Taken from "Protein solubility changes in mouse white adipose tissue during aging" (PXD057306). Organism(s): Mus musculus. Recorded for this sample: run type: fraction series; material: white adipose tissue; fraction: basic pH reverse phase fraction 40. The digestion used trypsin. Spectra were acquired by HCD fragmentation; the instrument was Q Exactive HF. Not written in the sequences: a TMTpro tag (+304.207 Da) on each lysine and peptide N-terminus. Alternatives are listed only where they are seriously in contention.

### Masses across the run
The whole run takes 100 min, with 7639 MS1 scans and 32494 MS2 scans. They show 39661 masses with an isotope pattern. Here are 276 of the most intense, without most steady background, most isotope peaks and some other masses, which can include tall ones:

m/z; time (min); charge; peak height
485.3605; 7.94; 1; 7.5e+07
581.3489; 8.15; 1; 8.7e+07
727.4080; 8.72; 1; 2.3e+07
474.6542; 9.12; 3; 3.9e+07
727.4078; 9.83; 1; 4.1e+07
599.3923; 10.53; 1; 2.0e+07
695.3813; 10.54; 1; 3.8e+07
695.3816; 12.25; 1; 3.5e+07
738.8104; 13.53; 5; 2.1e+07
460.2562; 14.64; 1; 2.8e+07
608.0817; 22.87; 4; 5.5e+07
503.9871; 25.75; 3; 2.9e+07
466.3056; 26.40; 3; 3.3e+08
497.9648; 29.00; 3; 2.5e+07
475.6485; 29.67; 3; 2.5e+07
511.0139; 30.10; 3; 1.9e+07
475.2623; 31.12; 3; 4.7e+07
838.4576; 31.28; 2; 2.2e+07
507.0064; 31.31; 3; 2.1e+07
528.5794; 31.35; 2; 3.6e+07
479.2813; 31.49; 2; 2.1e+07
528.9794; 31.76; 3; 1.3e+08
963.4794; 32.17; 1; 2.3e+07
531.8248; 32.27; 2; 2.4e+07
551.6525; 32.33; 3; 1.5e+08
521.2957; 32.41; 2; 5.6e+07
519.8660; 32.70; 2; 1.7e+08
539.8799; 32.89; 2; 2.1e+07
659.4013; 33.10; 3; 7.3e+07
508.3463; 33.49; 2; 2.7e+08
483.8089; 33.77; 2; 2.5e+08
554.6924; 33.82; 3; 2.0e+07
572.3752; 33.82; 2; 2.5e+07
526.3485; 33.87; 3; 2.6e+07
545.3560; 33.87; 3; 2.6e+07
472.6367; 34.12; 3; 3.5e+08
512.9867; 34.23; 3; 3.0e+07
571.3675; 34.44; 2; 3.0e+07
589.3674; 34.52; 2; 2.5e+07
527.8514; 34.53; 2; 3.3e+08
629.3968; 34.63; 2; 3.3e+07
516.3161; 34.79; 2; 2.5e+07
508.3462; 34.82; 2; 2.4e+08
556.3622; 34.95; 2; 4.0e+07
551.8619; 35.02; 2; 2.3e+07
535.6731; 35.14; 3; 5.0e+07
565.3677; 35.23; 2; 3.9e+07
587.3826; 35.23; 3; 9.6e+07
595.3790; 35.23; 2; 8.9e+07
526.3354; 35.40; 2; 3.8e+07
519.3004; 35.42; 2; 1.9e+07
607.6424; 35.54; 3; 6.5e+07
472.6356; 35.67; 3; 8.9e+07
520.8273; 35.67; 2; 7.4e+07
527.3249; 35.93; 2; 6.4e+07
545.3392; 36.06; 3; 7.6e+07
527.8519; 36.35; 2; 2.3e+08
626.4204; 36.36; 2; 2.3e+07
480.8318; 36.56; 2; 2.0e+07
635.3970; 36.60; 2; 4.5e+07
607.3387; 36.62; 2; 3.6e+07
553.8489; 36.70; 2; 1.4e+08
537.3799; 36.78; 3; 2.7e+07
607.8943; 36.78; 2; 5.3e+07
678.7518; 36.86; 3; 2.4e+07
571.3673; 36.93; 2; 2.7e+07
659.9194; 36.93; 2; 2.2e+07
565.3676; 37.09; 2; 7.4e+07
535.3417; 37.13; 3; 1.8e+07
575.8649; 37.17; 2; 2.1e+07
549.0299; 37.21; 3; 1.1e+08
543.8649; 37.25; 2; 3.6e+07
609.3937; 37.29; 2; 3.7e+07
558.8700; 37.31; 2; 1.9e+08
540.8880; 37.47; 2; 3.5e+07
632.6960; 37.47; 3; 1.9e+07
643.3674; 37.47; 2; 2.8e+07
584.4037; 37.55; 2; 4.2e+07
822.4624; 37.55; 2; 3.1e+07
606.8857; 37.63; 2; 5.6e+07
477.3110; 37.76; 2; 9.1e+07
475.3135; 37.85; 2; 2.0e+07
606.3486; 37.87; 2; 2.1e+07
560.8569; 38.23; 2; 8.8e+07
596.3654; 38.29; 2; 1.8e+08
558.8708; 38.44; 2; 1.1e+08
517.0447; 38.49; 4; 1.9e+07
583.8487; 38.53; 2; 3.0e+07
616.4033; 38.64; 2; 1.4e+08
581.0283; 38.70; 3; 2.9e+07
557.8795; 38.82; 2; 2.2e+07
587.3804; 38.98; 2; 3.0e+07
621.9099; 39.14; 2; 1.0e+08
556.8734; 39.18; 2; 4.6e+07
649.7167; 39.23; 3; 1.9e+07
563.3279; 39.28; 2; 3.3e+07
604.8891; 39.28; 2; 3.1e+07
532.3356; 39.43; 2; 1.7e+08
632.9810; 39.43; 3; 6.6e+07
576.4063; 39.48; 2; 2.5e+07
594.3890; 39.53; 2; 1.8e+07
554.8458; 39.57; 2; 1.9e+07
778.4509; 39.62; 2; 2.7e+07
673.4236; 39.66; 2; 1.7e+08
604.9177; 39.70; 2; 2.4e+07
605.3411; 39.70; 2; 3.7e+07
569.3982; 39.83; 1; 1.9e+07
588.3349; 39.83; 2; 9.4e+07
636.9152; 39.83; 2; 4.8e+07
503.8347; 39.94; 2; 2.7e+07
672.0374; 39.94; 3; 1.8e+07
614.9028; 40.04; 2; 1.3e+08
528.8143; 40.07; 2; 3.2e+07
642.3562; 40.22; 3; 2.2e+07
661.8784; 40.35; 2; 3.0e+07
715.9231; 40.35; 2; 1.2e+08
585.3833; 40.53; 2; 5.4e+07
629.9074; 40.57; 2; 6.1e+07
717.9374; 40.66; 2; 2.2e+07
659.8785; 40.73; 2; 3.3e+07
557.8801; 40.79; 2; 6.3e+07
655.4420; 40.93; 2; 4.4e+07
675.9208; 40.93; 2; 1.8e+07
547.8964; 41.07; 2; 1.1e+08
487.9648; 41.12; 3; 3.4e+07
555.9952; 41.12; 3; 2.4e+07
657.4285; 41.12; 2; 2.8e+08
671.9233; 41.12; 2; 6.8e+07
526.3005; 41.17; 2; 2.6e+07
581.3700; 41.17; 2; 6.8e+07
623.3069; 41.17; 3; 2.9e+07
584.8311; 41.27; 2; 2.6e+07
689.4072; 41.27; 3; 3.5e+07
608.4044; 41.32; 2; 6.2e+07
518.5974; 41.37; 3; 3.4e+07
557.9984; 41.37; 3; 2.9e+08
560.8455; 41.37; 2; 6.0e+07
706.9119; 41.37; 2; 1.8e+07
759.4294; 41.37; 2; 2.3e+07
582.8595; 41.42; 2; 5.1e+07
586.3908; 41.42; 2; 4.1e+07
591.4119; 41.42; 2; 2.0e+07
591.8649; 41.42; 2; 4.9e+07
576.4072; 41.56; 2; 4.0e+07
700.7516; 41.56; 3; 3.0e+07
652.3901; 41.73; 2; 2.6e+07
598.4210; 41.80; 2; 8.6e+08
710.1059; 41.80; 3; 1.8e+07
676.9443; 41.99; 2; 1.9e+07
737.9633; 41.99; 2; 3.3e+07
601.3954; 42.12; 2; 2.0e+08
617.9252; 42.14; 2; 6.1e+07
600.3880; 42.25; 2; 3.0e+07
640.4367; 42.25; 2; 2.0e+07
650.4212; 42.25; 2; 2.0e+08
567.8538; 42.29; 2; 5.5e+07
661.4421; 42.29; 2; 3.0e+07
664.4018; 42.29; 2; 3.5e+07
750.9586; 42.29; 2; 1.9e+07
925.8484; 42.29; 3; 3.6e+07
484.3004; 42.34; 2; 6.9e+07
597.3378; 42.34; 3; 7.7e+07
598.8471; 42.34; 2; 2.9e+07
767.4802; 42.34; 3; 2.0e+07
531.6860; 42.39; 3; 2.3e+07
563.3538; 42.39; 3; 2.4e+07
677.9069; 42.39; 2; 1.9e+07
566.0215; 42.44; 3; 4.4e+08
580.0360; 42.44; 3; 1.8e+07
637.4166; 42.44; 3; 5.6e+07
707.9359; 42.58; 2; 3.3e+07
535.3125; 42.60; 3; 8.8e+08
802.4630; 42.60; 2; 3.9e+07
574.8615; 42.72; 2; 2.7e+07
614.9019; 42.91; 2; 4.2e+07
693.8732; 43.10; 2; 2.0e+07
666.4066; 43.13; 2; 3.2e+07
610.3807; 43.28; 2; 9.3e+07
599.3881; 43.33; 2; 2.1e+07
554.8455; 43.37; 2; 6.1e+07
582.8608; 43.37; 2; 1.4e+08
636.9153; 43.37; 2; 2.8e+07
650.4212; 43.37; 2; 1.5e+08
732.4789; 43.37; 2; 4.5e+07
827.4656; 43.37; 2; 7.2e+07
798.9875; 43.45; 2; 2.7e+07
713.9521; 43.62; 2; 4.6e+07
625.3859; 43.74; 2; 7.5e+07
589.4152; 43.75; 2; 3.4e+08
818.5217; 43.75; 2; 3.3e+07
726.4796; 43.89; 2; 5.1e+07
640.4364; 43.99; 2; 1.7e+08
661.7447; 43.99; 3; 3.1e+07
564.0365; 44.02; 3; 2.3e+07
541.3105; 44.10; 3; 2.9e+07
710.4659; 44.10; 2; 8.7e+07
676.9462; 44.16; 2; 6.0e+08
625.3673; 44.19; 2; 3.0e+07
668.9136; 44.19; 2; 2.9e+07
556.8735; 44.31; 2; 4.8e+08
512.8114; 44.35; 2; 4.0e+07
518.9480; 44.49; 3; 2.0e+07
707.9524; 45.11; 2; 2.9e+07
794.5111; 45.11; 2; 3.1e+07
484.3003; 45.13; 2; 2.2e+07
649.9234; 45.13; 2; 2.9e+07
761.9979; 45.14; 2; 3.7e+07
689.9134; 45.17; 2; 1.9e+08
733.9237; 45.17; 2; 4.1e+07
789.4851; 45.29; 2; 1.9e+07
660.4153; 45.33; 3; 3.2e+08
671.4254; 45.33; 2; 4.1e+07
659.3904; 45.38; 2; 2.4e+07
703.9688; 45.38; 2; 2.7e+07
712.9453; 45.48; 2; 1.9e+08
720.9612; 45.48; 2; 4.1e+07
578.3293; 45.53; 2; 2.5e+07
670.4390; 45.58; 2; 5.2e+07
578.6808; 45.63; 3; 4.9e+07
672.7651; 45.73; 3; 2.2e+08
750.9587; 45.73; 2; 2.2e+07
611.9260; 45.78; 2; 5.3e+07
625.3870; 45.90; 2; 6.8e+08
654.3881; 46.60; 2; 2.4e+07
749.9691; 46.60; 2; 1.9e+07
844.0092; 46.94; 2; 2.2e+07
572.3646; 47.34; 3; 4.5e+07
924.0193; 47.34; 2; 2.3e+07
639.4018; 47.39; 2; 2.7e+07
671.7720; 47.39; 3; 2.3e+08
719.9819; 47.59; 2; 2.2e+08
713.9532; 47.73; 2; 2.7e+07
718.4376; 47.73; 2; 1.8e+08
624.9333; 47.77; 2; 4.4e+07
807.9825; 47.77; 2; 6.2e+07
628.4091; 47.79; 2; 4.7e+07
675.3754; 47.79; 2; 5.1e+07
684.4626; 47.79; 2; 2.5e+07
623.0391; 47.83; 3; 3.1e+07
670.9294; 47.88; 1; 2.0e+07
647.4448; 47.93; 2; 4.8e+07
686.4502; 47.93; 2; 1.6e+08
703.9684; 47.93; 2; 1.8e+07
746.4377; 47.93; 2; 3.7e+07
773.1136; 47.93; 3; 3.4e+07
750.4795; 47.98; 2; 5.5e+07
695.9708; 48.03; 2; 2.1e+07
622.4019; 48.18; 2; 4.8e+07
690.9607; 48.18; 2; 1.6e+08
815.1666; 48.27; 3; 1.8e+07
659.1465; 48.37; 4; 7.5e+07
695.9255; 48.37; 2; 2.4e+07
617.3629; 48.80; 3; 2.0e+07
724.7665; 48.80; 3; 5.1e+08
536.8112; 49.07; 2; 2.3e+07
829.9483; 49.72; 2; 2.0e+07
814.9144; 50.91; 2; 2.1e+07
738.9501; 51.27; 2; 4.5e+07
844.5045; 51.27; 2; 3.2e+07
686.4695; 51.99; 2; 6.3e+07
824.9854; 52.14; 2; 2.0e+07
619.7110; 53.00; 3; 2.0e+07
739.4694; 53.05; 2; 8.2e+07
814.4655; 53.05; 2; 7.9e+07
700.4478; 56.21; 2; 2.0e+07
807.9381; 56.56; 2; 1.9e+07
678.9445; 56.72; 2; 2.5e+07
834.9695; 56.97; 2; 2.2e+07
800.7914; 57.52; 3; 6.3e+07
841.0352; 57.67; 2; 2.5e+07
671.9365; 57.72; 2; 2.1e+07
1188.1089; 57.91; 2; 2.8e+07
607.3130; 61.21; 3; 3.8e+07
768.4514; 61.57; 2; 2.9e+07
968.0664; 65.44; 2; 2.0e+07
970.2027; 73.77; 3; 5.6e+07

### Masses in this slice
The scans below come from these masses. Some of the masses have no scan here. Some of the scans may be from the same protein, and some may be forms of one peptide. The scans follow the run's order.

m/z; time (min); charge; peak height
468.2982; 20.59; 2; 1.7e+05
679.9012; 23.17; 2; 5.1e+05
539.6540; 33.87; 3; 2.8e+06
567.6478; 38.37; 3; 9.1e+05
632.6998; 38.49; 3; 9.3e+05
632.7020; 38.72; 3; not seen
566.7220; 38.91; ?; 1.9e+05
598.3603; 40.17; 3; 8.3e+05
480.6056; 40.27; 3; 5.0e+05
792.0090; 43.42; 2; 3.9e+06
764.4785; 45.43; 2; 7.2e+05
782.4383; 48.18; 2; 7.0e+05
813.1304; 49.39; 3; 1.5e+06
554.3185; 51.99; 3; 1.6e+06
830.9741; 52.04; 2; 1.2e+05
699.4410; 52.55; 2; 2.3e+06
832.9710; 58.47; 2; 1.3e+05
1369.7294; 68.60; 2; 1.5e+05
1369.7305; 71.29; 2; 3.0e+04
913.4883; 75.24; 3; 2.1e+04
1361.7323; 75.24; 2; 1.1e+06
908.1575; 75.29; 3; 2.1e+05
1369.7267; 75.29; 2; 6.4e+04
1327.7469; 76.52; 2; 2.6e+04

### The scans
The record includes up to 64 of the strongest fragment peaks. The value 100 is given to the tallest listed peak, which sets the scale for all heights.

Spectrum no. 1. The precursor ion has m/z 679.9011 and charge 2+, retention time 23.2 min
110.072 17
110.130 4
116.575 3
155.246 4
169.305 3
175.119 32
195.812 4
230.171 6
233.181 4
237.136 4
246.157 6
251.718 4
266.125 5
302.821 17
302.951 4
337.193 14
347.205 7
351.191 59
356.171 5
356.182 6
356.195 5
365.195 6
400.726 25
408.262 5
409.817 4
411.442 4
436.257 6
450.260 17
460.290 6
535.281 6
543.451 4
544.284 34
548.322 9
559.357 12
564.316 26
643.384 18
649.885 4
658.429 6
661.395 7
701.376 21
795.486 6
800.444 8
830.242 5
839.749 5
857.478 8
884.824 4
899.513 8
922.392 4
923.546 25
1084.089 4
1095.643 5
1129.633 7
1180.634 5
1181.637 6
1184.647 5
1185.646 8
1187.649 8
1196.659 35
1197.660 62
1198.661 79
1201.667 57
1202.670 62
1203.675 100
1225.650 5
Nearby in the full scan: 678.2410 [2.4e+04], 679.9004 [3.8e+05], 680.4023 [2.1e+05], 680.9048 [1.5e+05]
Peak identities:
  110.072 Imm-H
  175.119 y1
  246.157 y2
  266.125 internal GAH
  347.205 y3
  365.195 internal GAHV
  400.726 b5 2+
  408.262 a1
  436.257 b1
  450.260 b6 2+
  460.290 y4
  548.322 b8-H2O 2+
  559.357 y5
  564.316 b3
  658.429 y6
  701.376 b4
  795.486 y7
  800.444 b5
  899.513 b6
  923.546 y9
  1095.643 b8-H2O
Assignment: MGAHVVLTAR
Match confidence: 99%
Could also be: -
Source protein: 11-beta-hydroxysteroid dehydrogenase 1 (Hsd11b1, P50172)

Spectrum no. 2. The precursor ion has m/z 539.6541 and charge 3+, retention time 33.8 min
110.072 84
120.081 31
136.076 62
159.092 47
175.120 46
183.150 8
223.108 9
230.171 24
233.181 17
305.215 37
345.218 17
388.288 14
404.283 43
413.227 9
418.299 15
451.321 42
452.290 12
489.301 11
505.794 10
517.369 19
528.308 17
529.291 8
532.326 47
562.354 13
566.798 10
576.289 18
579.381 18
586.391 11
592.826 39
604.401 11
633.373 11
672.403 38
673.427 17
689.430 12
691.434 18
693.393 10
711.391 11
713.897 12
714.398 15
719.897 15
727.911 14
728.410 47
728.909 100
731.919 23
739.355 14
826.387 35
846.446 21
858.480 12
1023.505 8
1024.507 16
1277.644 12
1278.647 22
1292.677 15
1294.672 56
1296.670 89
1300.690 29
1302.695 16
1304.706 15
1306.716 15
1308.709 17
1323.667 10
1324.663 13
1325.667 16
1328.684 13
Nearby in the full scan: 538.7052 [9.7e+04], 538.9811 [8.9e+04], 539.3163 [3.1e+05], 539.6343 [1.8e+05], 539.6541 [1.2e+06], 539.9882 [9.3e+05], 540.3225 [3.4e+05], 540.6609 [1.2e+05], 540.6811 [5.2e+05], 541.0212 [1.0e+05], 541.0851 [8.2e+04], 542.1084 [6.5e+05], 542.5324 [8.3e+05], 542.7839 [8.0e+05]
Peak identities: nothing assigned
Assignment: unidentified

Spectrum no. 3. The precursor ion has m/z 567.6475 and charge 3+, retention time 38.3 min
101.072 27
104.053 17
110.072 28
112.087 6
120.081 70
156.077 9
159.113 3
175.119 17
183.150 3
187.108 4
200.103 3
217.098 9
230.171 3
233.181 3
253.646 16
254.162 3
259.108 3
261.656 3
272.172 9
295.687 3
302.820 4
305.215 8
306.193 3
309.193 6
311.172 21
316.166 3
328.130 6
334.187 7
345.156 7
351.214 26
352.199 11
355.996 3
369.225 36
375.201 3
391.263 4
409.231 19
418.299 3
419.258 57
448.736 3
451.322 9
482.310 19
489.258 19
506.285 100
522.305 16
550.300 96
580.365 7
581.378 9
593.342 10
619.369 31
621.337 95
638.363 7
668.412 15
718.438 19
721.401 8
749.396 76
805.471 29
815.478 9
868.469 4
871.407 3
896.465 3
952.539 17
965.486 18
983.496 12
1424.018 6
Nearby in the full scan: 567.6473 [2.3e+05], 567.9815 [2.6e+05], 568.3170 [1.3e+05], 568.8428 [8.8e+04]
Peak identities:
  101.072 Imm-Q
  104.053 Imm-M
  110.072 Imm-H
  112.087 Imm-R-NH3
  120.081 Imm-F
  156.077 y1
  159.113 internal SV-CO
  187.108 internal SV
  200.103 internal AQ
  253.646 y4 2+
  254.162 internal PR
  305.215 whole tag
  351.214 internal PPR
  391.263 a1
  409.231 y3
  419.258 b1
  489.258 y4-NH3
  506.285 y4
  522.305 a2
  550.300 b2
  593.342 a3
  619.369 y5
  621.337 b3
  718.438 y6
  721.401 a4
  749.396 b4
  805.471 y7
  868.469 a5
  896.465 b5
  952.539 y8
  965.486 b6-H2O
  983.496 b6
Assignment: NMAQFSVLPPRH
Match confidence: 99%
Could also be: -
Source protein: S-methyl-5'-thioadenosine phosphorylase (Mtap, Q9CQ65)

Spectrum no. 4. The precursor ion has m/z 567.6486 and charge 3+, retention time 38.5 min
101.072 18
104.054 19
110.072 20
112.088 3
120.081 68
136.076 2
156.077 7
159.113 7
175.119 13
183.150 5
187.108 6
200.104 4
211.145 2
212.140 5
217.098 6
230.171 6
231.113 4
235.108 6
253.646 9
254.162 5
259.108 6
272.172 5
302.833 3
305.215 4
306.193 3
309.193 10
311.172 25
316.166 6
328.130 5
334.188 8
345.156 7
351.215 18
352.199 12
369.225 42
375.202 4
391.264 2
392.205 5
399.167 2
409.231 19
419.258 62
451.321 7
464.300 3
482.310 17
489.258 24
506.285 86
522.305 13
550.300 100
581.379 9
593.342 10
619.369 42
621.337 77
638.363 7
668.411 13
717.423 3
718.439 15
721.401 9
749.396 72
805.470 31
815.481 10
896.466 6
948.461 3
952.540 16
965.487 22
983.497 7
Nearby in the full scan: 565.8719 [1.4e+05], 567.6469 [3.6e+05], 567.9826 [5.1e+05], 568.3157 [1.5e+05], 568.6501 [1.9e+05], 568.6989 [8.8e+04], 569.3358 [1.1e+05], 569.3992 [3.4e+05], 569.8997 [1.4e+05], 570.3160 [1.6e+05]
Same precursor as scan 3 and at about the same time. The peaks in common include scan 3's y1, y3, y4, y4 2+, y5, y6, y7 and y8.
Peak identities:
  101.072 Imm-Q
  104.054 Imm-M
  110.072 Imm-H
  112.088 Imm-R-NH3
  120.081 Imm-F
  156.077 y1
  159.113 internal SV-CO
  183.150 internal LP-CO
  187.108 internal SV
  200.104 internal AQ
  211.145 internal LP
  217.098 internal FS-H2O
  235.108 internal FS
  253.646 y4 2+
  254.162 internal PR
  305.215 whole tag
  351.215 internal PPR
  391.264 a1
  392.205 y3-NH3
  409.231 y3
  419.258 b1
  464.300 internal LPPR
  489.258 y4-NH3
  506.285 y4
  522.305 a2
  550.300 b2
  593.342 a3
  619.369 y5
  621.337 b3
  718.439 y6
  721.401 a4
  749.396 b4
  805.470 y7
  896.466 b5
  952.540 y8
  965.487 b6-H2O
  983.497 b6
Assignment: NMAQFSVLPPRH
Match confidence: 99%
Could also be: -
Source protein: S-methyl-5'-thioadenosine phosphorylase (Mtap, Q9CQ65)

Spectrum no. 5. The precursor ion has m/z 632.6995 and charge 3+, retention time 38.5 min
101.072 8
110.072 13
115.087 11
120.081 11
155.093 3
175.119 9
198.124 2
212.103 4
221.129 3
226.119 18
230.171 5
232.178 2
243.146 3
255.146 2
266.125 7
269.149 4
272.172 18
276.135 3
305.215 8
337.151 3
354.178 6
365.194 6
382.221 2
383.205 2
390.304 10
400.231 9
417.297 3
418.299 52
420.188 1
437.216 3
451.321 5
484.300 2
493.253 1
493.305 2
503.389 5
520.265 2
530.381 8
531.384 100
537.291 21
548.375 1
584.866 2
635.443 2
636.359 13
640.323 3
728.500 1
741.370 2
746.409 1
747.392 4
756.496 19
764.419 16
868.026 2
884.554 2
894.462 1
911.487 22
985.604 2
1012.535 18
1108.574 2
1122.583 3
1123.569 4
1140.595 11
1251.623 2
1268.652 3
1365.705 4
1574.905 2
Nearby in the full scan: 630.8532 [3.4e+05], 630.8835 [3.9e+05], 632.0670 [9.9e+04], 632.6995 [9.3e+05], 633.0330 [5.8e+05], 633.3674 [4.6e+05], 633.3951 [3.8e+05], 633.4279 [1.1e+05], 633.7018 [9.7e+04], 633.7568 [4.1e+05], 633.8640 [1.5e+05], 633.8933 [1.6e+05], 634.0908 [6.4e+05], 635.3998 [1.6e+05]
Peak identities:
  101.072 Imm-Q
  110.072 Imm-H
  120.081 Imm-F
  175.119 y1
  198.124 internal PQ-CO
  226.119 internal PQ
  255.146 y2-NH3
  266.125 internal HQ
  269.149 y4 2+
  272.172 y2
  276.135 internal FQ
  305.215 whole tag
  354.178 internal PQQ
  365.194 internal QVH
  382.221 y3-H2O
  383.205 y3-NH3
  390.304 a1
  400.231 y3
  418.299 b1
  493.253 internal QVHQ
  503.389 a2
  520.265 y4-NH3
  531.384 b2
  537.291 y4
  636.359 y5
  728.500 a4
  747.392 y6-NH3
  756.496 b4
  764.419 y6
  884.554 b5
  894.462 y7-NH3
  911.487 y7
  985.604 b6
  1012.535 y8
  1122.583 y9-H2O
  1123.569 y9-NH3
  1140.595 y9
  1251.623 y10-NH3
  1268.652 y10
  1365.705 y11
Assignment: LLPQQTFQVHQPR
Match confidence: 99%
Could also be: -
Source protein: Parkin coregulated gene protein homolog (Pacrg, Q9DAK2)

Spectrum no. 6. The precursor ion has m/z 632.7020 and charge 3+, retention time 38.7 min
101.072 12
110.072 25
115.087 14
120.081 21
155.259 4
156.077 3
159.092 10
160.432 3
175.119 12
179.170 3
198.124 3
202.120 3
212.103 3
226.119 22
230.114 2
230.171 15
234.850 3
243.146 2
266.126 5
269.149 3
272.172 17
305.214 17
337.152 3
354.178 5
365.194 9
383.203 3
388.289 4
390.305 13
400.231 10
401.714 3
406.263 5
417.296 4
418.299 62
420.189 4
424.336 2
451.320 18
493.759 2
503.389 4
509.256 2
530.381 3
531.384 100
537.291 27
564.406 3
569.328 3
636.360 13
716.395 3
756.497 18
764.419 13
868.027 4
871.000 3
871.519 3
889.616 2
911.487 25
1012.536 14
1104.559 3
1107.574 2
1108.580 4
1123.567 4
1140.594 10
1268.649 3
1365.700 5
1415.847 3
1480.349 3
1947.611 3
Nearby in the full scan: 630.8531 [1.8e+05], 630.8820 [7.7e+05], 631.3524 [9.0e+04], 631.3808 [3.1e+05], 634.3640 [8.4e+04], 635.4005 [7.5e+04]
Same precursor as scan 5 and at about the same time. The peaks in common include that scan's y4 2+, y5, y6, y7, y8, y9, y10 and y11.
Peak identities:
  101.072 Imm-Q
  110.072 Imm-H
  120.081 Imm-F
  175.119 y1
  198.124 internal PQ-CO
  202.120 internal QT-CO
  212.103 internal QT-H2O
  226.119 internal PQ
  230.114 internal QT
  266.126 internal HQ
  269.149 y4 2+
  272.172 y2
  305.214 whole tag
  354.178 internal PQQ
  365.194 internal QVH
  383.203 y3-NH3
  390.305 a1
  400.231 y3
  418.299 b1
  503.389 a2
  531.384 b2
  537.291 y4
  636.360 y5
  756.497 b4
  764.419 y6
  911.487 y7
  1012.536 y8
  1123.567 y9-NH3
  1140.594 y9
  1268.649 y10
  1365.700 y11
Assignment: LLPQQTFQVHQPR
Match confidence: 99%
Could also be: -
Source protein: Parkin coregulated gene protein homolog (Pacrg, Q9DAK2)

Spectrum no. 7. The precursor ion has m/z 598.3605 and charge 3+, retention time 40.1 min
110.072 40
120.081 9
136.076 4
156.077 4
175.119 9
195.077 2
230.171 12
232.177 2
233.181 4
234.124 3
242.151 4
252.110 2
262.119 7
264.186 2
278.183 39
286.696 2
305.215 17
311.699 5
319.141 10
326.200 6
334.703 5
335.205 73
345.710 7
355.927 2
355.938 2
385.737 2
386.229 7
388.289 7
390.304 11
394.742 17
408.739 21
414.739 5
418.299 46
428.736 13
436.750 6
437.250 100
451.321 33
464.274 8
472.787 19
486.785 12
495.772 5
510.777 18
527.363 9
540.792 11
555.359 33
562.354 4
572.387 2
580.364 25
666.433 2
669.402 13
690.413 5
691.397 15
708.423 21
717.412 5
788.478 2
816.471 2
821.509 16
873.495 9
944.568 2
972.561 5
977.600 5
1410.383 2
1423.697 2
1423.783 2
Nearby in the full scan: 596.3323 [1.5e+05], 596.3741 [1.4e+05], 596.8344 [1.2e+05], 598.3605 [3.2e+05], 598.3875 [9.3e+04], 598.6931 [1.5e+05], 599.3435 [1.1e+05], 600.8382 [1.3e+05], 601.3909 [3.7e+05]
Peak identities:
  110.072 Imm-H
  120.081 Imm-F
  234.124 internal NF-CO
  242.151 internal IQ
  252.110 internal HN
  262.119 internal NF
  278.183 b2 2+
  305.215 whole tag
  319.141 internal NFG
  326.200 b3-H2O 2+
  335.205 b3 2+
  345.710 y3-H2O 2+
  390.304 a1
  408.739 b4 2+
  418.299 b1
  428.736 b5-NH3 2+
  437.250 b5 2+
  451.321 y1
  486.785 b6 2+
  527.363 a2
  555.359 b2
  562.354 y2-H2O
  580.364 y2
  669.402 b3
  690.413 y3-H2O
  691.397 y3-NH3
  708.423 y3
  788.478 a4
  816.471 b4
  821.509 y4
  873.495 b5
  944.568 a6
  972.561 b6
  977.600 y6
Assignment: IHNFGVIQEK
Match confidence: 99%
Could also be: -
Source protein: Very long-chain specific acyl-CoA dehydrogenase, mitochondrial (Acadvl, P50544)

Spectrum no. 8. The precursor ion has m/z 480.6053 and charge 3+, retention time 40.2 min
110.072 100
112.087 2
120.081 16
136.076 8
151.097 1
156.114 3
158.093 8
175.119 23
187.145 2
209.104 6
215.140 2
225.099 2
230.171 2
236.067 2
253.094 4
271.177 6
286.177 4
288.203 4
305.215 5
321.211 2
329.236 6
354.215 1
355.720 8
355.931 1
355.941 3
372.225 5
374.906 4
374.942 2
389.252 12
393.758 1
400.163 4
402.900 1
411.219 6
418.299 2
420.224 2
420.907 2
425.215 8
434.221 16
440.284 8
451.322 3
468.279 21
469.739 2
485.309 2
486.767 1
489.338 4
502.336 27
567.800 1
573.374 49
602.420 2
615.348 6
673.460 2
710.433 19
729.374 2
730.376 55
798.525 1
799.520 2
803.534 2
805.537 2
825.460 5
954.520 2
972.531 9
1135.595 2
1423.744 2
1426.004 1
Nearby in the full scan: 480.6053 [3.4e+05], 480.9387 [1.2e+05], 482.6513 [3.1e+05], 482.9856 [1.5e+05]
Peak identities:
  110.072 Imm-H
  112.087 Imm-R-NH3
  120.081 Imm-F
  136.076 Imm-Y
  158.093 y1-NH3
  175.119 y1
  187.145 internal LT-CO
  209.104 internal HA
  215.140 internal LT
  225.099 internal DH-CO
  253.094 internal DH
  271.177 y2-NH3
  286.177 internal ALT
  288.203 y2
  305.215 whole tag
  355.720 y6 2+
  372.225 y3-NH3
  389.252 y3
  400.163 internal FDH
  425.215 b4-H2O 2+
  434.221 b4 2+
  440.284 a1
  468.279 b1
  469.739 b5 2+
  485.309 y4-NH3
  486.767 y8 2+
  502.336 y4
  567.800 b7-H2O 2+
  573.374 y5
  615.348 b2
  710.433 y6
  730.376 b3
  825.460 y7
  954.520 y8-H2O
  972.531 y8
Assignment: YFDHALTLR
Match confidence: 99%
Could also be: -
Source protein: Protein FAM91A1 (Fam91a1, Q3UVG3)

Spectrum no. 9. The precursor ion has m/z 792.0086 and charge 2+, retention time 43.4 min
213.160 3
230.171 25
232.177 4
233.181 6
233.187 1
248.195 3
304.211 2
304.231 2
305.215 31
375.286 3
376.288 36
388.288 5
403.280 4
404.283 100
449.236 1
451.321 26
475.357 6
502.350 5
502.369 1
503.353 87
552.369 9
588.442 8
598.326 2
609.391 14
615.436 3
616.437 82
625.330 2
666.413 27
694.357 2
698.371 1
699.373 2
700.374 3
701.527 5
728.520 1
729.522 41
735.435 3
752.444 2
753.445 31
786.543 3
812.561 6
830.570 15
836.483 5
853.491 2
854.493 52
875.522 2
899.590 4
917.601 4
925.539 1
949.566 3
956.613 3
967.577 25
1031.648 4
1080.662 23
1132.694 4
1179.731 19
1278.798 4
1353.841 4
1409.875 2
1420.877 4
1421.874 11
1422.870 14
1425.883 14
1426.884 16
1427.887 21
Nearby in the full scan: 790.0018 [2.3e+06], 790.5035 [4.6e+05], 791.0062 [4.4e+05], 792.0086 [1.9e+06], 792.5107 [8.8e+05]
Peak identities:
  213.160 internal VL
  305.215 whole tag
  376.288 a1
  404.283 b1
  451.321 y1
  475.357 a2
  503.353 b2
  552.369 y2
  588.442 a3
  609.391 y3
  616.437 b3
  666.413 y4
  701.527 a4
  729.522 b4
  735.435 y5-H2O
  753.445 y5
  812.561 b5-H2O
  830.570 b5
  836.483 y6-H2O
  854.493 y6
  899.590 b6-H2O
  917.601 b6
  949.566 y7-H2O
  956.613 b7-H2O
  967.577 y7
  1031.648 b8
  1080.662 y8
  1132.694 b9
  1179.731 y9
Assignment: VVLITSGGTK
Match confidence: 99%
Could also be: -
Source protein: Phosphopantothenate--cysteine ligase (Ppcs, Q8VDG5)

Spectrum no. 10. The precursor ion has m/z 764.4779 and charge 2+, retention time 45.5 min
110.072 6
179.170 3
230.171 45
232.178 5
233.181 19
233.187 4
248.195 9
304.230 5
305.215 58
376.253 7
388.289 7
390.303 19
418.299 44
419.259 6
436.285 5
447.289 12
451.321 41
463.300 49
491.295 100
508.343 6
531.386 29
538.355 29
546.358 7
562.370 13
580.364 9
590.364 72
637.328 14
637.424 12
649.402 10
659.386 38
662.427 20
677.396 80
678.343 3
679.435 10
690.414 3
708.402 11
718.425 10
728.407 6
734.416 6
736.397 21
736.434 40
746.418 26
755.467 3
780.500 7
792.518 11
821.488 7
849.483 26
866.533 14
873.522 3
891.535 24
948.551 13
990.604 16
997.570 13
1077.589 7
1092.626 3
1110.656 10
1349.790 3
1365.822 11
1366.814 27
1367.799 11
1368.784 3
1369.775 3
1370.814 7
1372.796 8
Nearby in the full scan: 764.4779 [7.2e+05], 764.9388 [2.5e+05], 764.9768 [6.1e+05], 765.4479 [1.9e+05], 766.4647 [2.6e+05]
Peak identities:
  305.215 whole tag
  390.303 a1
  418.299 b1
  451.321 y1
  531.386 b2
  538.355 y2
  637.424 y3
  662.427 b3
  755.467 p-H2O 2+
  866.533 y5
  873.522 b5-H2O
  891.535 b5
  990.604 b6
  997.570 y6
  1110.656 y7
Assignment: LIMTQVSK
Match confidence: 99%
Could also be: -
Source protein: Glypican-3 (Gpc3, Q8CFZ4)

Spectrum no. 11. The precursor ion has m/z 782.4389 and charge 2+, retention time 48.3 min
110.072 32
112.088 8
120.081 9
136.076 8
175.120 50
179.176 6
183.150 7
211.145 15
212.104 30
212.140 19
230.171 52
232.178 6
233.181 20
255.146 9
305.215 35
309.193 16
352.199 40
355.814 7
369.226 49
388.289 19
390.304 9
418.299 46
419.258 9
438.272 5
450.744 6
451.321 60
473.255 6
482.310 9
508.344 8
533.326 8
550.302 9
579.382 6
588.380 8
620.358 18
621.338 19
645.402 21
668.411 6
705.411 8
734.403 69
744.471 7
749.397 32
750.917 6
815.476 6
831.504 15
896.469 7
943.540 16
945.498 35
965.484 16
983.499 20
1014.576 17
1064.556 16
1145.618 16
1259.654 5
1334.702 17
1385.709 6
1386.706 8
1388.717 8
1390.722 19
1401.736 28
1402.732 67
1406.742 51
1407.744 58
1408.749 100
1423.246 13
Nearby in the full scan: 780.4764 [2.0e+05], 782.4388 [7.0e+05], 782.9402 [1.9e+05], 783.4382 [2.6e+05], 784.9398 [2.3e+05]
Relative to scan 3, the neutral mass is about 137.06 Da lighter. Recurring here: scan 3's b1, b2, b3, b4, b5 and b6. Moved by the same mass: scan 3's y4 to 369.226 (y3 here), y5 to 482.310 (y4 here), y7 to 668.411 (y6 here), y8 to 815.476 (y7 here).
Peak identities:
  112.088 Imm-R-NH3
  120.081 Imm-F
  175.120 y1
  255.146 y2-NH3
  305.215 whole tag
  352.199 y3-NH3
  369.226 y3
  419.258 b1
  482.310 y4
  550.302 b2
  621.338 b3
  668.411 y6
  749.397 b4
  815.476 y7
  896.469 b5
  943.540 y8
  965.484 b6-H2O
  983.499 b6
  1014.576 y9
  1064.556 b7-H2O
  1145.618 y10
Assignment: NMAQFSVLPPR
Match confidence: 99%
Could also be: -
Source protein: S-methyl-5'-thioadenosine phosphorylase (Mtap, Q9CQ65)

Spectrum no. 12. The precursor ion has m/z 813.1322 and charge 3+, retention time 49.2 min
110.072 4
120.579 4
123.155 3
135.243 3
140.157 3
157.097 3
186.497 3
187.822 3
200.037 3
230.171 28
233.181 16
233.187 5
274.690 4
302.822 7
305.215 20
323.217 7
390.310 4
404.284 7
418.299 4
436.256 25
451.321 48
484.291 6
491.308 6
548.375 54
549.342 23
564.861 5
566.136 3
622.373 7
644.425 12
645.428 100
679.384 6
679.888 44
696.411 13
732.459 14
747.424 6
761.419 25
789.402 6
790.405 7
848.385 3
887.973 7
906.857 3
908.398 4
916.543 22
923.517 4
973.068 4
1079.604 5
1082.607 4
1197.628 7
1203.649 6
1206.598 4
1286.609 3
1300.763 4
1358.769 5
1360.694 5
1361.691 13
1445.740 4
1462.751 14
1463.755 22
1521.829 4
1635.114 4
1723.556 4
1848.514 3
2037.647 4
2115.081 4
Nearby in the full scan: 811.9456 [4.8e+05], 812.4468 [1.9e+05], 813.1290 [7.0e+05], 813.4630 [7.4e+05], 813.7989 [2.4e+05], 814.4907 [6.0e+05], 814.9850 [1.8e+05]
Peak identities:
  274.690 y2 2+
  305.215 whole tag
  323.217 y3 2+
  436.256 b1
  451.321 y1
  548.375 y2
  549.342 b2
  564.861 b4 2+
  622.373 b5 2+
  645.428 y3
  679.888 b6 2+
  696.411 b3
  732.459 y4
  761.419 b7 2+
  887.973 b10-H2O 2+
  916.543 y6
  1079.604 y7
  1358.769 b6
  1521.829 b7
Assignment: MLFKDDYPSSPPK
Match confidence: 99%
Could also be: -
Source protein: SUMO-conjugating enzyme UBC9 (Ube2i, P63280)

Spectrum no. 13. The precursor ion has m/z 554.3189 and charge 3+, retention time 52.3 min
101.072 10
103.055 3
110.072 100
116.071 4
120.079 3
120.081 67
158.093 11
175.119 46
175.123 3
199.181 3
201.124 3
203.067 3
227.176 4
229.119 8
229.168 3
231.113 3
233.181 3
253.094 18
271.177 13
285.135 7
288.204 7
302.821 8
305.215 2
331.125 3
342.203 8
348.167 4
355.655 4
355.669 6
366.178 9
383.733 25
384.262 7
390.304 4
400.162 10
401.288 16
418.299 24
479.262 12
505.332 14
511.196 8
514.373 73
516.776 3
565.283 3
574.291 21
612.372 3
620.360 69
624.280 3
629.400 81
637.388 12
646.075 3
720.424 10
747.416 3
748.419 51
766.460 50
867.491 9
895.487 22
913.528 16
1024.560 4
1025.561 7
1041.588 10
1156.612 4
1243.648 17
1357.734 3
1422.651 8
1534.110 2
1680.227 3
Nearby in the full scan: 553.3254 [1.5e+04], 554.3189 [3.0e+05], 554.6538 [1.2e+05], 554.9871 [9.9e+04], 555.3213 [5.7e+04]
Peak identities:
  101.072 Imm-Q
  110.072 Imm-H
  120.081 Imm-F
  158.093 y1-NH3
  175.119 y1
  199.181 internal IL-CO
  201.124 internal DI-CO
  203.067 internal SD
  227.176 internal IL
  229.119 internal DI
  253.094 internal HD
  271.177 y2-NH3
  285.135 internal FH
  288.204 y2
  305.215 whole tag
  331.125 internal SDQ
  342.203 internal DIL
  366.178 internal HDI
  383.733 y6 2+
  384.262 y3-NH3
  390.304 a1
  400.162 internal FHD
  401.288 y3
  418.299 b1
  479.262 internal HDIL
  505.332 b2
  514.373 y4
  516.776 b6 2+
  565.283 b7-H2O 2+
  574.291 b7 2+
  612.372 y5-NH3
  620.360 b3
  629.400 y5
  720.424 a4
  748.419 b4
  766.460 y6
  867.491 a5
  895.487 b5
  913.528 y7
  1024.560 y8-NH3
  1041.588 y8
  1156.612 y9
  1243.648 y10
Assignment: LSDQFHDILIR
Match confidence: 99%
Could also be: -
Source protein: Programmed cell death protein 6 (Pdcd6, P12815)

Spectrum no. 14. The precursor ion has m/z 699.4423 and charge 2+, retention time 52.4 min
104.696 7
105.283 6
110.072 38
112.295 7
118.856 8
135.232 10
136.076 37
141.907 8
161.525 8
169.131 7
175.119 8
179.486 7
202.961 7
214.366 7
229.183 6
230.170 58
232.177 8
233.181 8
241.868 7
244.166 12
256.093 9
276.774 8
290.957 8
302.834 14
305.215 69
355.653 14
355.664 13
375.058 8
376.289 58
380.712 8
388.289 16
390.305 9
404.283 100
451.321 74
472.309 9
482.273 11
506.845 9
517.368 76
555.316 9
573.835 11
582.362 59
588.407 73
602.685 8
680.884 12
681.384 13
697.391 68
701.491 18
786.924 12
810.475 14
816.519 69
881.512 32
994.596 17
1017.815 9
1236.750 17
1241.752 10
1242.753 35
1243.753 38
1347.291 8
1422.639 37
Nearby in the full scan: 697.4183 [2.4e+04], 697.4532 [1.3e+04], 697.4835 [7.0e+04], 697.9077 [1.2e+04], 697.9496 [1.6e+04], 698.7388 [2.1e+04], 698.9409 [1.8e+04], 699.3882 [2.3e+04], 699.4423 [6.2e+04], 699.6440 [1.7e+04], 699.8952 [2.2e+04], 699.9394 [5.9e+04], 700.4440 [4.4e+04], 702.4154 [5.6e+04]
Peak identities:
  305.215 whole tag
  376.289 a1
  404.283 b1
  451.321 y1
  517.368 b2
  582.362 y2
  588.407 b3
  697.391 y3
  701.491 b4
  810.475 y4
  816.519 b5
  881.512 y5
  994.596 y6
Assignment: VLAIDMK
Match confidence: 99%
Could also be: -
Source protein: Bifunctional epoxide hydrolase 2 (Ephx2, P34914)

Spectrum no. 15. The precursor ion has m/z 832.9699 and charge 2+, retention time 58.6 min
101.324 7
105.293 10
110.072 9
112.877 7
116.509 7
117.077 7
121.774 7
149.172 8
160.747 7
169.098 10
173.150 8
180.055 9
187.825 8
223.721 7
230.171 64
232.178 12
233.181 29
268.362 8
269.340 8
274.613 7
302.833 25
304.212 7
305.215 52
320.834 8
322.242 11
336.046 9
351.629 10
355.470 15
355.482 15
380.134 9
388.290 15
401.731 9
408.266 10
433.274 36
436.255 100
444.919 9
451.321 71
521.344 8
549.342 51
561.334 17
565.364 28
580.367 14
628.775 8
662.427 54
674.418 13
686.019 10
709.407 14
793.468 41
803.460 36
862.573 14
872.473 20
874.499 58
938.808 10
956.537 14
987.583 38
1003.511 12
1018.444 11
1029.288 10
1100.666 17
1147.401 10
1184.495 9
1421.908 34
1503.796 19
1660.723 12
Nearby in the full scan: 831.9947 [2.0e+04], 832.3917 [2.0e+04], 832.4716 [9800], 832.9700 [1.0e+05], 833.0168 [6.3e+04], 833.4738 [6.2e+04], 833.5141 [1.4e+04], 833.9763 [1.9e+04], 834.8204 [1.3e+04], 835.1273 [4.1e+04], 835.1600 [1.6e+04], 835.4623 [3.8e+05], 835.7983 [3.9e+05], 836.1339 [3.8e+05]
Peak identities:
  305.215 whole tag
  408.266 a1
  436.255 b1
  451.321 y1
  521.344 a2
  549.342 b2
  580.367 y2
  662.427 b3
  709.407 y3
  793.468 b4
  872.473 y4
  956.537 b5
  1003.511 y5
Assignment: MILMYEEK
Match confidence: 99%
Could also be: -
Source protein: Allograft inflammatory factor 1 (Aif1, O70200)
Apparently also in the isolation window: QQLEALLNK, charge 2, m/z 833.02; its peaks: b2 561.334, y2 565.364, b3 674.418, b4 803.460, y5 862.573, b5 874.499, b6 987.583, b7 1100.666

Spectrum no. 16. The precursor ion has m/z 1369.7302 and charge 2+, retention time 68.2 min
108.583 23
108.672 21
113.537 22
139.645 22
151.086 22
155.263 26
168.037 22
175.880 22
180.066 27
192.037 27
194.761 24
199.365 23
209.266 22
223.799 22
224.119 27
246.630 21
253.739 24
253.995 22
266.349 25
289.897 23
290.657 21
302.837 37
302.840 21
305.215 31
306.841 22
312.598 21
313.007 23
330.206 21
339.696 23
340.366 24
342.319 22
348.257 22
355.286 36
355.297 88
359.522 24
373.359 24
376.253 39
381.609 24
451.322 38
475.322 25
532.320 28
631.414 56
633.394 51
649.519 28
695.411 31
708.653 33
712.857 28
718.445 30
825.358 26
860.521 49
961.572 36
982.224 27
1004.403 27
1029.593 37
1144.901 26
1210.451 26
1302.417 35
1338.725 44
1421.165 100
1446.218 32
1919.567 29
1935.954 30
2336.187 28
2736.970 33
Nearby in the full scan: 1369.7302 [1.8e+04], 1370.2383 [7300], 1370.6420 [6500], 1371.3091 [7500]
Peak identities:
  305.215 whole tag
  348.257 a1
  376.253 b1
  451.322 y1
  475.322 b2
  631.414 y3-CH4SO
  633.394 b4
  695.411 y3
  718.445 y4-CH4SO
  860.521 b6
  961.572 b7
  1029.593 y7-CH4SO
  1338.725 y10-CH4SO
Assignment: AVASLNTPFMPPDPDVSPM(+15.99)K
Match confidence: 85%
Could also be: -
Source protein: Bifunctional epoxide hydrolase 2 (Ephx2, P34914)

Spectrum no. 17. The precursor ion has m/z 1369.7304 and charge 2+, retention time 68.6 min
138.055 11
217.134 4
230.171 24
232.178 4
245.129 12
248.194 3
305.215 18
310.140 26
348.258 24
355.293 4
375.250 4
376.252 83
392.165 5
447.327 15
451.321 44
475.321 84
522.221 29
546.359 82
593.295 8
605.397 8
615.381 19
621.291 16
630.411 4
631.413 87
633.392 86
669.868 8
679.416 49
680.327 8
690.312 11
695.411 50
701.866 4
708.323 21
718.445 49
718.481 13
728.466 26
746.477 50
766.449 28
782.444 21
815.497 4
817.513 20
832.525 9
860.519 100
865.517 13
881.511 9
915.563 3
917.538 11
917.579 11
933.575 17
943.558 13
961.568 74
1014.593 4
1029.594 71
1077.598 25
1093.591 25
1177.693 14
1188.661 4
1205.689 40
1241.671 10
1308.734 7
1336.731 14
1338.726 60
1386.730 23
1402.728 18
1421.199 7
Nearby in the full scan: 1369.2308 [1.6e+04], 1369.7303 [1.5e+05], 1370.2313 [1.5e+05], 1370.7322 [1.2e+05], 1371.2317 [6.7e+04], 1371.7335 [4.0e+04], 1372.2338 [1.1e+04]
Same precursor as scan 16 and at about the same time. Recurring here: that scan's b1, b2, b4, b6, b7, y1 and y3.
Peak identities:
  217.134 internal PF-CO
  245.129 internal PF
  305.215 whole tag
  310.140 internal PPD
  348.258 a1
  376.252 b1
  447.327 a2
  451.321 y1
  475.321 b2
  522.221 internal PPDPD
  546.359 b3
  605.397 a4
  615.381 b4-H2O
  621.291 internal PPDPDV
  631.413 y3-CH4SO
  633.392 b4
  669.868 y10-CH4SO 2+
  695.411 y3
  701.866 y10 2+
  718.445 y4-CH4SO
  718.481 a5
  728.466 b5-H2O
  746.477 b5
  782.444 y4
  817.513 y5-CH4SO
  832.525 a6
  860.519 b6
  881.511 y5
  933.575 a7
  943.558 b7-H2O
  961.568 b7
  1029.594 y7-CH4SO
  1093.591 y7
  1177.693 a9
  1188.661 b9-NH3
  1205.689 b9
  1241.671 y9-CH4SO
  1308.734 a10
  1336.731 b10
  1338.726 y10-CH4SO
  1402.728 y10
Assignment: AVASLNTPFMPPDPDVSPM(+15.99)K
Match confidence: 98%
Could also be: -
Source protein: Bifunctional epoxide hydrolase 2 (Ephx2, P34914)

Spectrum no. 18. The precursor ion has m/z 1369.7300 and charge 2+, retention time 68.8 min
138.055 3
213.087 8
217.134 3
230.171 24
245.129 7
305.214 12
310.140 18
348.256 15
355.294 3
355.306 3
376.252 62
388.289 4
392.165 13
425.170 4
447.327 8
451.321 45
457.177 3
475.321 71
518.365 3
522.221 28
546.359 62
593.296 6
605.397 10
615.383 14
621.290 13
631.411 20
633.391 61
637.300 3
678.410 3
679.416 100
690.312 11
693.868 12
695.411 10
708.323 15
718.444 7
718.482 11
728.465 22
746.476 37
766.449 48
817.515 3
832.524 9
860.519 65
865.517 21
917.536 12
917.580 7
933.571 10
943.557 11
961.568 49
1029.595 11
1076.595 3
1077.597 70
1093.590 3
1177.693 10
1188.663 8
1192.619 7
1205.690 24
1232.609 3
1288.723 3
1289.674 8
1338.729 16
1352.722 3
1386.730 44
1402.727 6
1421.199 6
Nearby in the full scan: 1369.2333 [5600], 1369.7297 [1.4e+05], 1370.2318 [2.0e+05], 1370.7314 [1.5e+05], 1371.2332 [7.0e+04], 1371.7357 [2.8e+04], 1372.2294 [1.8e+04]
The same precursor as scan 16. A modification may sit on another residue here, which would move the fragments between the two sites. The peaks in common include that scan's b1, b2, b4, b6, b7 and y1.
Peak identities:
  213.087 internal PD
  217.134 internal PF-CO
  245.129 internal PF
  305.214 whole tag
  310.140 internal PPD
  348.256 a1
  376.252 b1
  392.165 internal PFM(+15.99)
  425.170 internal PDPD
  447.327 a2
  451.321 y1
  457.177 internal M(+15.99)PPD
  475.321 b2
  518.365 a3
  522.221 internal PPDPD
  546.359 b3
  605.397 a4
  615.383 b4-H2O
  621.290 internal PPDPDV
  633.391 b4
  679.416 y3
  693.868 y10 2+
  718.482 a5
  728.465 b5-H2O
  746.476 b5
  766.449 y4
  832.524 a6
  860.519 b6
  865.517 y5
  933.571 a7
  943.557 b7-H2O
  961.568 b7
  1077.597 y7
  1177.693 a9
  1188.663 b9-NH3
  1192.619 y8
  1205.690 b9
  1288.723 b10-CH4SO
  1289.674 y9
  1352.722 b10
  1386.730 y10
Assignment: AVASLNTPFM(+15.99)PPDPDVSPMK
Match confidence: 99%
Could also be: -
Source protein: Bifunctional epoxide hydrolase 2 (Ephx2, P34914)

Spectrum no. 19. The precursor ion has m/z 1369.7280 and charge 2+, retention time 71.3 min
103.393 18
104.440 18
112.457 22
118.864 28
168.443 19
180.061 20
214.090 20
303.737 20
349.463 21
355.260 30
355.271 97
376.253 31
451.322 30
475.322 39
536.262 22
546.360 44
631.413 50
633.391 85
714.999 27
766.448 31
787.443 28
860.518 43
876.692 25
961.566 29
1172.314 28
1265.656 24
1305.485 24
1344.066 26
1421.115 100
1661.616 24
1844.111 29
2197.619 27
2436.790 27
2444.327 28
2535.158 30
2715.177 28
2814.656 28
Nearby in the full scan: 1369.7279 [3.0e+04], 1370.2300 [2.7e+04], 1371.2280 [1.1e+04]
The same precursor as scan 18, but 3 min later. Shared peaks include that scan's b1, b2, b3, b4, b6, b7, y1 and y4.
Peak identities:
  376.253 b1
  451.322 y1
  475.322 b2
  546.360 b3
  633.391 b4
  766.448 y4
  860.518 b6
  961.566 b7
Assignment: AVASLNTPFM(+15.99)PPDPDVSPMK
Match confidence: 90%
Could also be: -
Source protein: Bifunctional epoxide hydrolase 2 (Ephx2, P34914)

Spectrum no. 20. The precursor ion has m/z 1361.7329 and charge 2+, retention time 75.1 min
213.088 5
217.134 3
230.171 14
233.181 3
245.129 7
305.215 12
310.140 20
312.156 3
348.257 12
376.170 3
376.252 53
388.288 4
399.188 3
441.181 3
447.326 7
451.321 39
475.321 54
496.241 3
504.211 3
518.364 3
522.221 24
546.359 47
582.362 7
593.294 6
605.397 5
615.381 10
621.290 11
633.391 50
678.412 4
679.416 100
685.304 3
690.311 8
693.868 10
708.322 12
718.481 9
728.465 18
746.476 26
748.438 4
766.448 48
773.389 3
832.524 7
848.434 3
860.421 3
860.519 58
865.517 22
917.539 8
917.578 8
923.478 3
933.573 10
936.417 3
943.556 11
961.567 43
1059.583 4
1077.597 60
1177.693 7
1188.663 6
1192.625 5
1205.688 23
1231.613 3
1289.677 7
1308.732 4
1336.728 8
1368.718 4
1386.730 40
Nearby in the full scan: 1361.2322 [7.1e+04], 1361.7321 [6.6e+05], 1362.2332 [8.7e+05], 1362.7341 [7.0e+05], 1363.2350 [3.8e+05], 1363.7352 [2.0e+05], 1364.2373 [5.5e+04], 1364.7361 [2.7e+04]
Compared with scan 19, this peptide measures about 15.99 Da lighter. The peaks in common include that scan's b1, b2, b3, b4, b6, b7, y1 and y4.
Peak identities:
  213.088 internal PD
  217.134 internal PF-CO
  245.129 internal PF
  305.215 whole tag
  310.140 internal PPD
  312.156 internal PDV
  348.257 a1
  376.170 internal PFM
  376.252 b1
  399.188 internal PDVS
  441.181 internal MPPD
  447.326 a2
  451.321 y1
  475.321 b2
  496.241 internal PDVSP
  518.364 a3
  522.221 internal PPDPD
  546.359 b3
  582.362 y2
  605.397 a4
  615.381 b4-H2O
  621.290 internal PPDPDV
  633.391 b4
  679.416 y3
  685.304 internal PFMPPD
  693.868 y10 2+
  718.481 a5
  728.465 b5-H2O
  746.476 b5
  748.438 y4-H2O
  766.448 y4
  832.524 a6
  860.519 b6
  865.517 y5
  933.573 a7
  943.556 b7-H2O
  961.567 b7
  1059.583 y7-H2O
  1077.597 y7
  1177.693 a9
  1188.663 b9-NH3
  1192.625 y8
  1205.688 b9
  1289.677 y9
  1308.732 a10
  1336.728 b10
  1368.718 y10-H2O
  1386.730 y10
Assignment: AVASLNTPFMPPDPDVSPMK
Match confidence: 99%
Could also be: -
Source protein: Bifunctional epoxide hydrolase 2 (Ephx2, P34914)

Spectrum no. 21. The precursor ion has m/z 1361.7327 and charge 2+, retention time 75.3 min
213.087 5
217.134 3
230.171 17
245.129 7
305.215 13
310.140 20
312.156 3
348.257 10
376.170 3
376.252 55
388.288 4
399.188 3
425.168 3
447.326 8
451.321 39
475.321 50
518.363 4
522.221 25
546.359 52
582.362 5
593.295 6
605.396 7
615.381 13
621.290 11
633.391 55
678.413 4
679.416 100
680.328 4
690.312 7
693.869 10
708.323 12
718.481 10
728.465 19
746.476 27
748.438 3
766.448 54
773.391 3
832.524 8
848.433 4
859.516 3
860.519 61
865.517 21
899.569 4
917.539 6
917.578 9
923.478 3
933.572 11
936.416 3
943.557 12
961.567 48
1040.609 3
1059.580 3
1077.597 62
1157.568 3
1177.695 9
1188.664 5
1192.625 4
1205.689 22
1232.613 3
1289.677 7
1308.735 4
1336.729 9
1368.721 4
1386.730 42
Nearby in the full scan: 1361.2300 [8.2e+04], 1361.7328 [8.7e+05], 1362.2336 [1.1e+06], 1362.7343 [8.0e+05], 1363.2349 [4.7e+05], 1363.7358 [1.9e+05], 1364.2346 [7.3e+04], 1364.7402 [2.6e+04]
The same precursor as scan 20 and at about the same time. Recurring here: that scan's y3, y4, y5, y7, y8, y9, y10 and y10 2+.
Peak identities:
  213.087 internal PD
  217.134 internal PF-CO
  245.129 internal PF
  305.215 whole tag
  310.140 internal PPD
  312.156 internal PDV
  348.257 a1
  376.170 internal PFM
  376.252 b1
  399.188 internal PDVS
  425.168 internal PDPD
  447.326 a2
  451.321 y1
  475.321 b2
  518.363 a3
  522.221 internal PPDPD
  546.359 b3
  582.362 y2
  605.396 a4
  615.381 b4-H2O
  621.290 internal PPDPDV
  633.391 b4
  679.416 y3
  693.869 y10 2+
  718.481 a5
  728.465 b5-H2O
  746.476 b5
  748.438 y4-H2O
  766.448 y4
  832.524 a6
  860.519 b6
  865.517 y5
  933.572 a7
  943.557 b7-H2O
  961.567 b7
  1040.609 b8-H2O
  1059.580 y7-H2O
  1077.597 y7
  1177.695 a9
  1188.664 b9-NH3
  1192.625 y8
  1205.689 b9
  1289.677 y9
  1308.735 a10
  1336.729 b10
  1368.721 y10-H2O
  1386.730 y10
Assignment: AVASLNTPFMPPDPDVSPMK
Match confidence: 99%
Could also be: -
Source protein: Bifunctional epoxide hydrolase 2 (Ephx2, P34914)

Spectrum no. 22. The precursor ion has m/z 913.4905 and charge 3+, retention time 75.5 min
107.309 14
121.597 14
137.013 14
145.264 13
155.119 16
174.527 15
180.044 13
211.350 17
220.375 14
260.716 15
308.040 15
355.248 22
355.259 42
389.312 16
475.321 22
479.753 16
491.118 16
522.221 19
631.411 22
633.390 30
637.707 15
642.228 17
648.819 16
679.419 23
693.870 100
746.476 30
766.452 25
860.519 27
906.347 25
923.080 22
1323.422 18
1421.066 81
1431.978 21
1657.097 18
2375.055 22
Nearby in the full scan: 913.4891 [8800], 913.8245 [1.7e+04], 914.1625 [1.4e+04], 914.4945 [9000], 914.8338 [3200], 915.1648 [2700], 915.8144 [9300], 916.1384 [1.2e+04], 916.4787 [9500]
Same neutral mass as scan 17, in a different charge state, but 7 min later. A modification may sit on another residue here, which would move the fragments between the two sites. Recurring here: scan 17's b2, b4, b5 and b6.
Peak identities:
  475.321 b2
  522.221 internal PPDPD
  633.390 b4
  679.419 y3
  693.870 y10 2+
  746.476 b5
  766.452 y4
  860.519 b6
Assignment: AVASLNTPFM(+15.99)PPDPDVSPMK
Match confidence: 90%
Could also be: -
Source protein: Bifunctional epoxide hydrolase 2 (Ephx2, P34914)

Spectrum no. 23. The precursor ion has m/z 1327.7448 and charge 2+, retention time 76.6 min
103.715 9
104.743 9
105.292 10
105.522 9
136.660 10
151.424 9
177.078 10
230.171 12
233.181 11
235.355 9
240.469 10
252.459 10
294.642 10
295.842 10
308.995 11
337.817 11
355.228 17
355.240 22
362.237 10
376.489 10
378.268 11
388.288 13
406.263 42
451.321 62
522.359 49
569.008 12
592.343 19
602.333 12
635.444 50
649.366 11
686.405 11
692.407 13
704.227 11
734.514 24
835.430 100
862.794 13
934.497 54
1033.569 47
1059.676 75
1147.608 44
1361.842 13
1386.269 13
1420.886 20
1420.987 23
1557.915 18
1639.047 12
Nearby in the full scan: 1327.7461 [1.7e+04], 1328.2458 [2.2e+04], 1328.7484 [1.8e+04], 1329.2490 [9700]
Peak identities:
  378.268 a1
  406.263 b1
  451.321 y1
  522.359 y2
  592.343 b2
  635.444 y3
  649.366 b3
  734.514 y4
  835.430 b5
  934.497 b6
  1033.569 b7
  1059.676 y7
  1147.608 b8
  1557.915 y12-CH4SO
Assignment: TWGADVVNM(+15.99)TTVPEVVLAK
Match confidence: 99%
Could also be: -
Source protein: S-methyl-5'-thioadenosine phosphorylase (Mtap, Q9CQ65)

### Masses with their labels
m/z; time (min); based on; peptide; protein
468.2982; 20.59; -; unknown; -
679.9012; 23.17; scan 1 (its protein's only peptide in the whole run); MGAHVVLTAR; Hsd11b1 (rests on one peptide)
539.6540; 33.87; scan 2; unknown; -
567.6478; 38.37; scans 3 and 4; NMAQFSVLPPRH; Mtap
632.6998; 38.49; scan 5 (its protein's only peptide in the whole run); LLPQQTFQVHQPR; Pacrg (rests on one peptide)
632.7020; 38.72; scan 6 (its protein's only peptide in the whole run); LLPQQTFQVHQPR; Pacrg (rests on one peptide)
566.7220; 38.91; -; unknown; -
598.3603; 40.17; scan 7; IHNFGVIQEK; Acadvl
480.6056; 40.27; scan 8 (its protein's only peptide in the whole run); YFDHALTLR; Fam91a1 (rests on one peptide)
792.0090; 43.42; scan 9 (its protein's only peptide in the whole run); VVLITSGGTK; Ppcs (rests on one peptide)
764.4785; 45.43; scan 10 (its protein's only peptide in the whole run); LIMTQVSK; Gpc3 (rests on one peptide)
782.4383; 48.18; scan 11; NMAQFSVLPPR; Mtap
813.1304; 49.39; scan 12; MLFKDDYPSSPPK; Ube2i
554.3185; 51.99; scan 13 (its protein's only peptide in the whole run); LSDQFHDILIR; Pdcd6 (rests on one peptide)
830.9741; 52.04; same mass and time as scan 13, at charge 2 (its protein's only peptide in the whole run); LSDQFHDILIR; Pdcd6 (rests on one peptide)
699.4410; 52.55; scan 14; VLAIDMK; Ephx2
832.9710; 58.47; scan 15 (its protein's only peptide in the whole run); MILMYEEK; Aif1 (rests on one peptide)
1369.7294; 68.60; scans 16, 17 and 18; AVASLNTPFM(+15.99)PPDPDVSPMK; Ephx2
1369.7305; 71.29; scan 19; AVASLNTPFM(+15.99)PPDPDVSPMK; Ephx2
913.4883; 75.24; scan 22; AVASLNTPFM(+15.99)PPDPDVSPMK; Ephx2
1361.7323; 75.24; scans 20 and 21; AVASLNTPFMPPDPDVSPMK; Ephx2
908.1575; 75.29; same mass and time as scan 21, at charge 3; AVASLNTPFMPPDPDVSPMK; Ephx2
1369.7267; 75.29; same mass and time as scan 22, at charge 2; AVASLNTPFM(+15.99)PPDPDVSPMK; Ephx2
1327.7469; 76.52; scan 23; TWGADVVNM(+15.99)TTVPEVVLAK; Mtap

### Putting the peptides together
- Scans 3, 4, 11 and 23: 3 peptides of S-methyl-5'-thioadenosine phosphorylase (Mtap, Q9CQ65). These scans cover residues 188-206 and 272-283 of its 283 residues.
- Scans 14, 16, 17, 18, 19, 20, 21 and 22: 2 peptides of Bifunctional epoxide hydrolase 2 (Ephx2, P34914). These scans cover residues 286-292 and 352-371 of its 554 residues.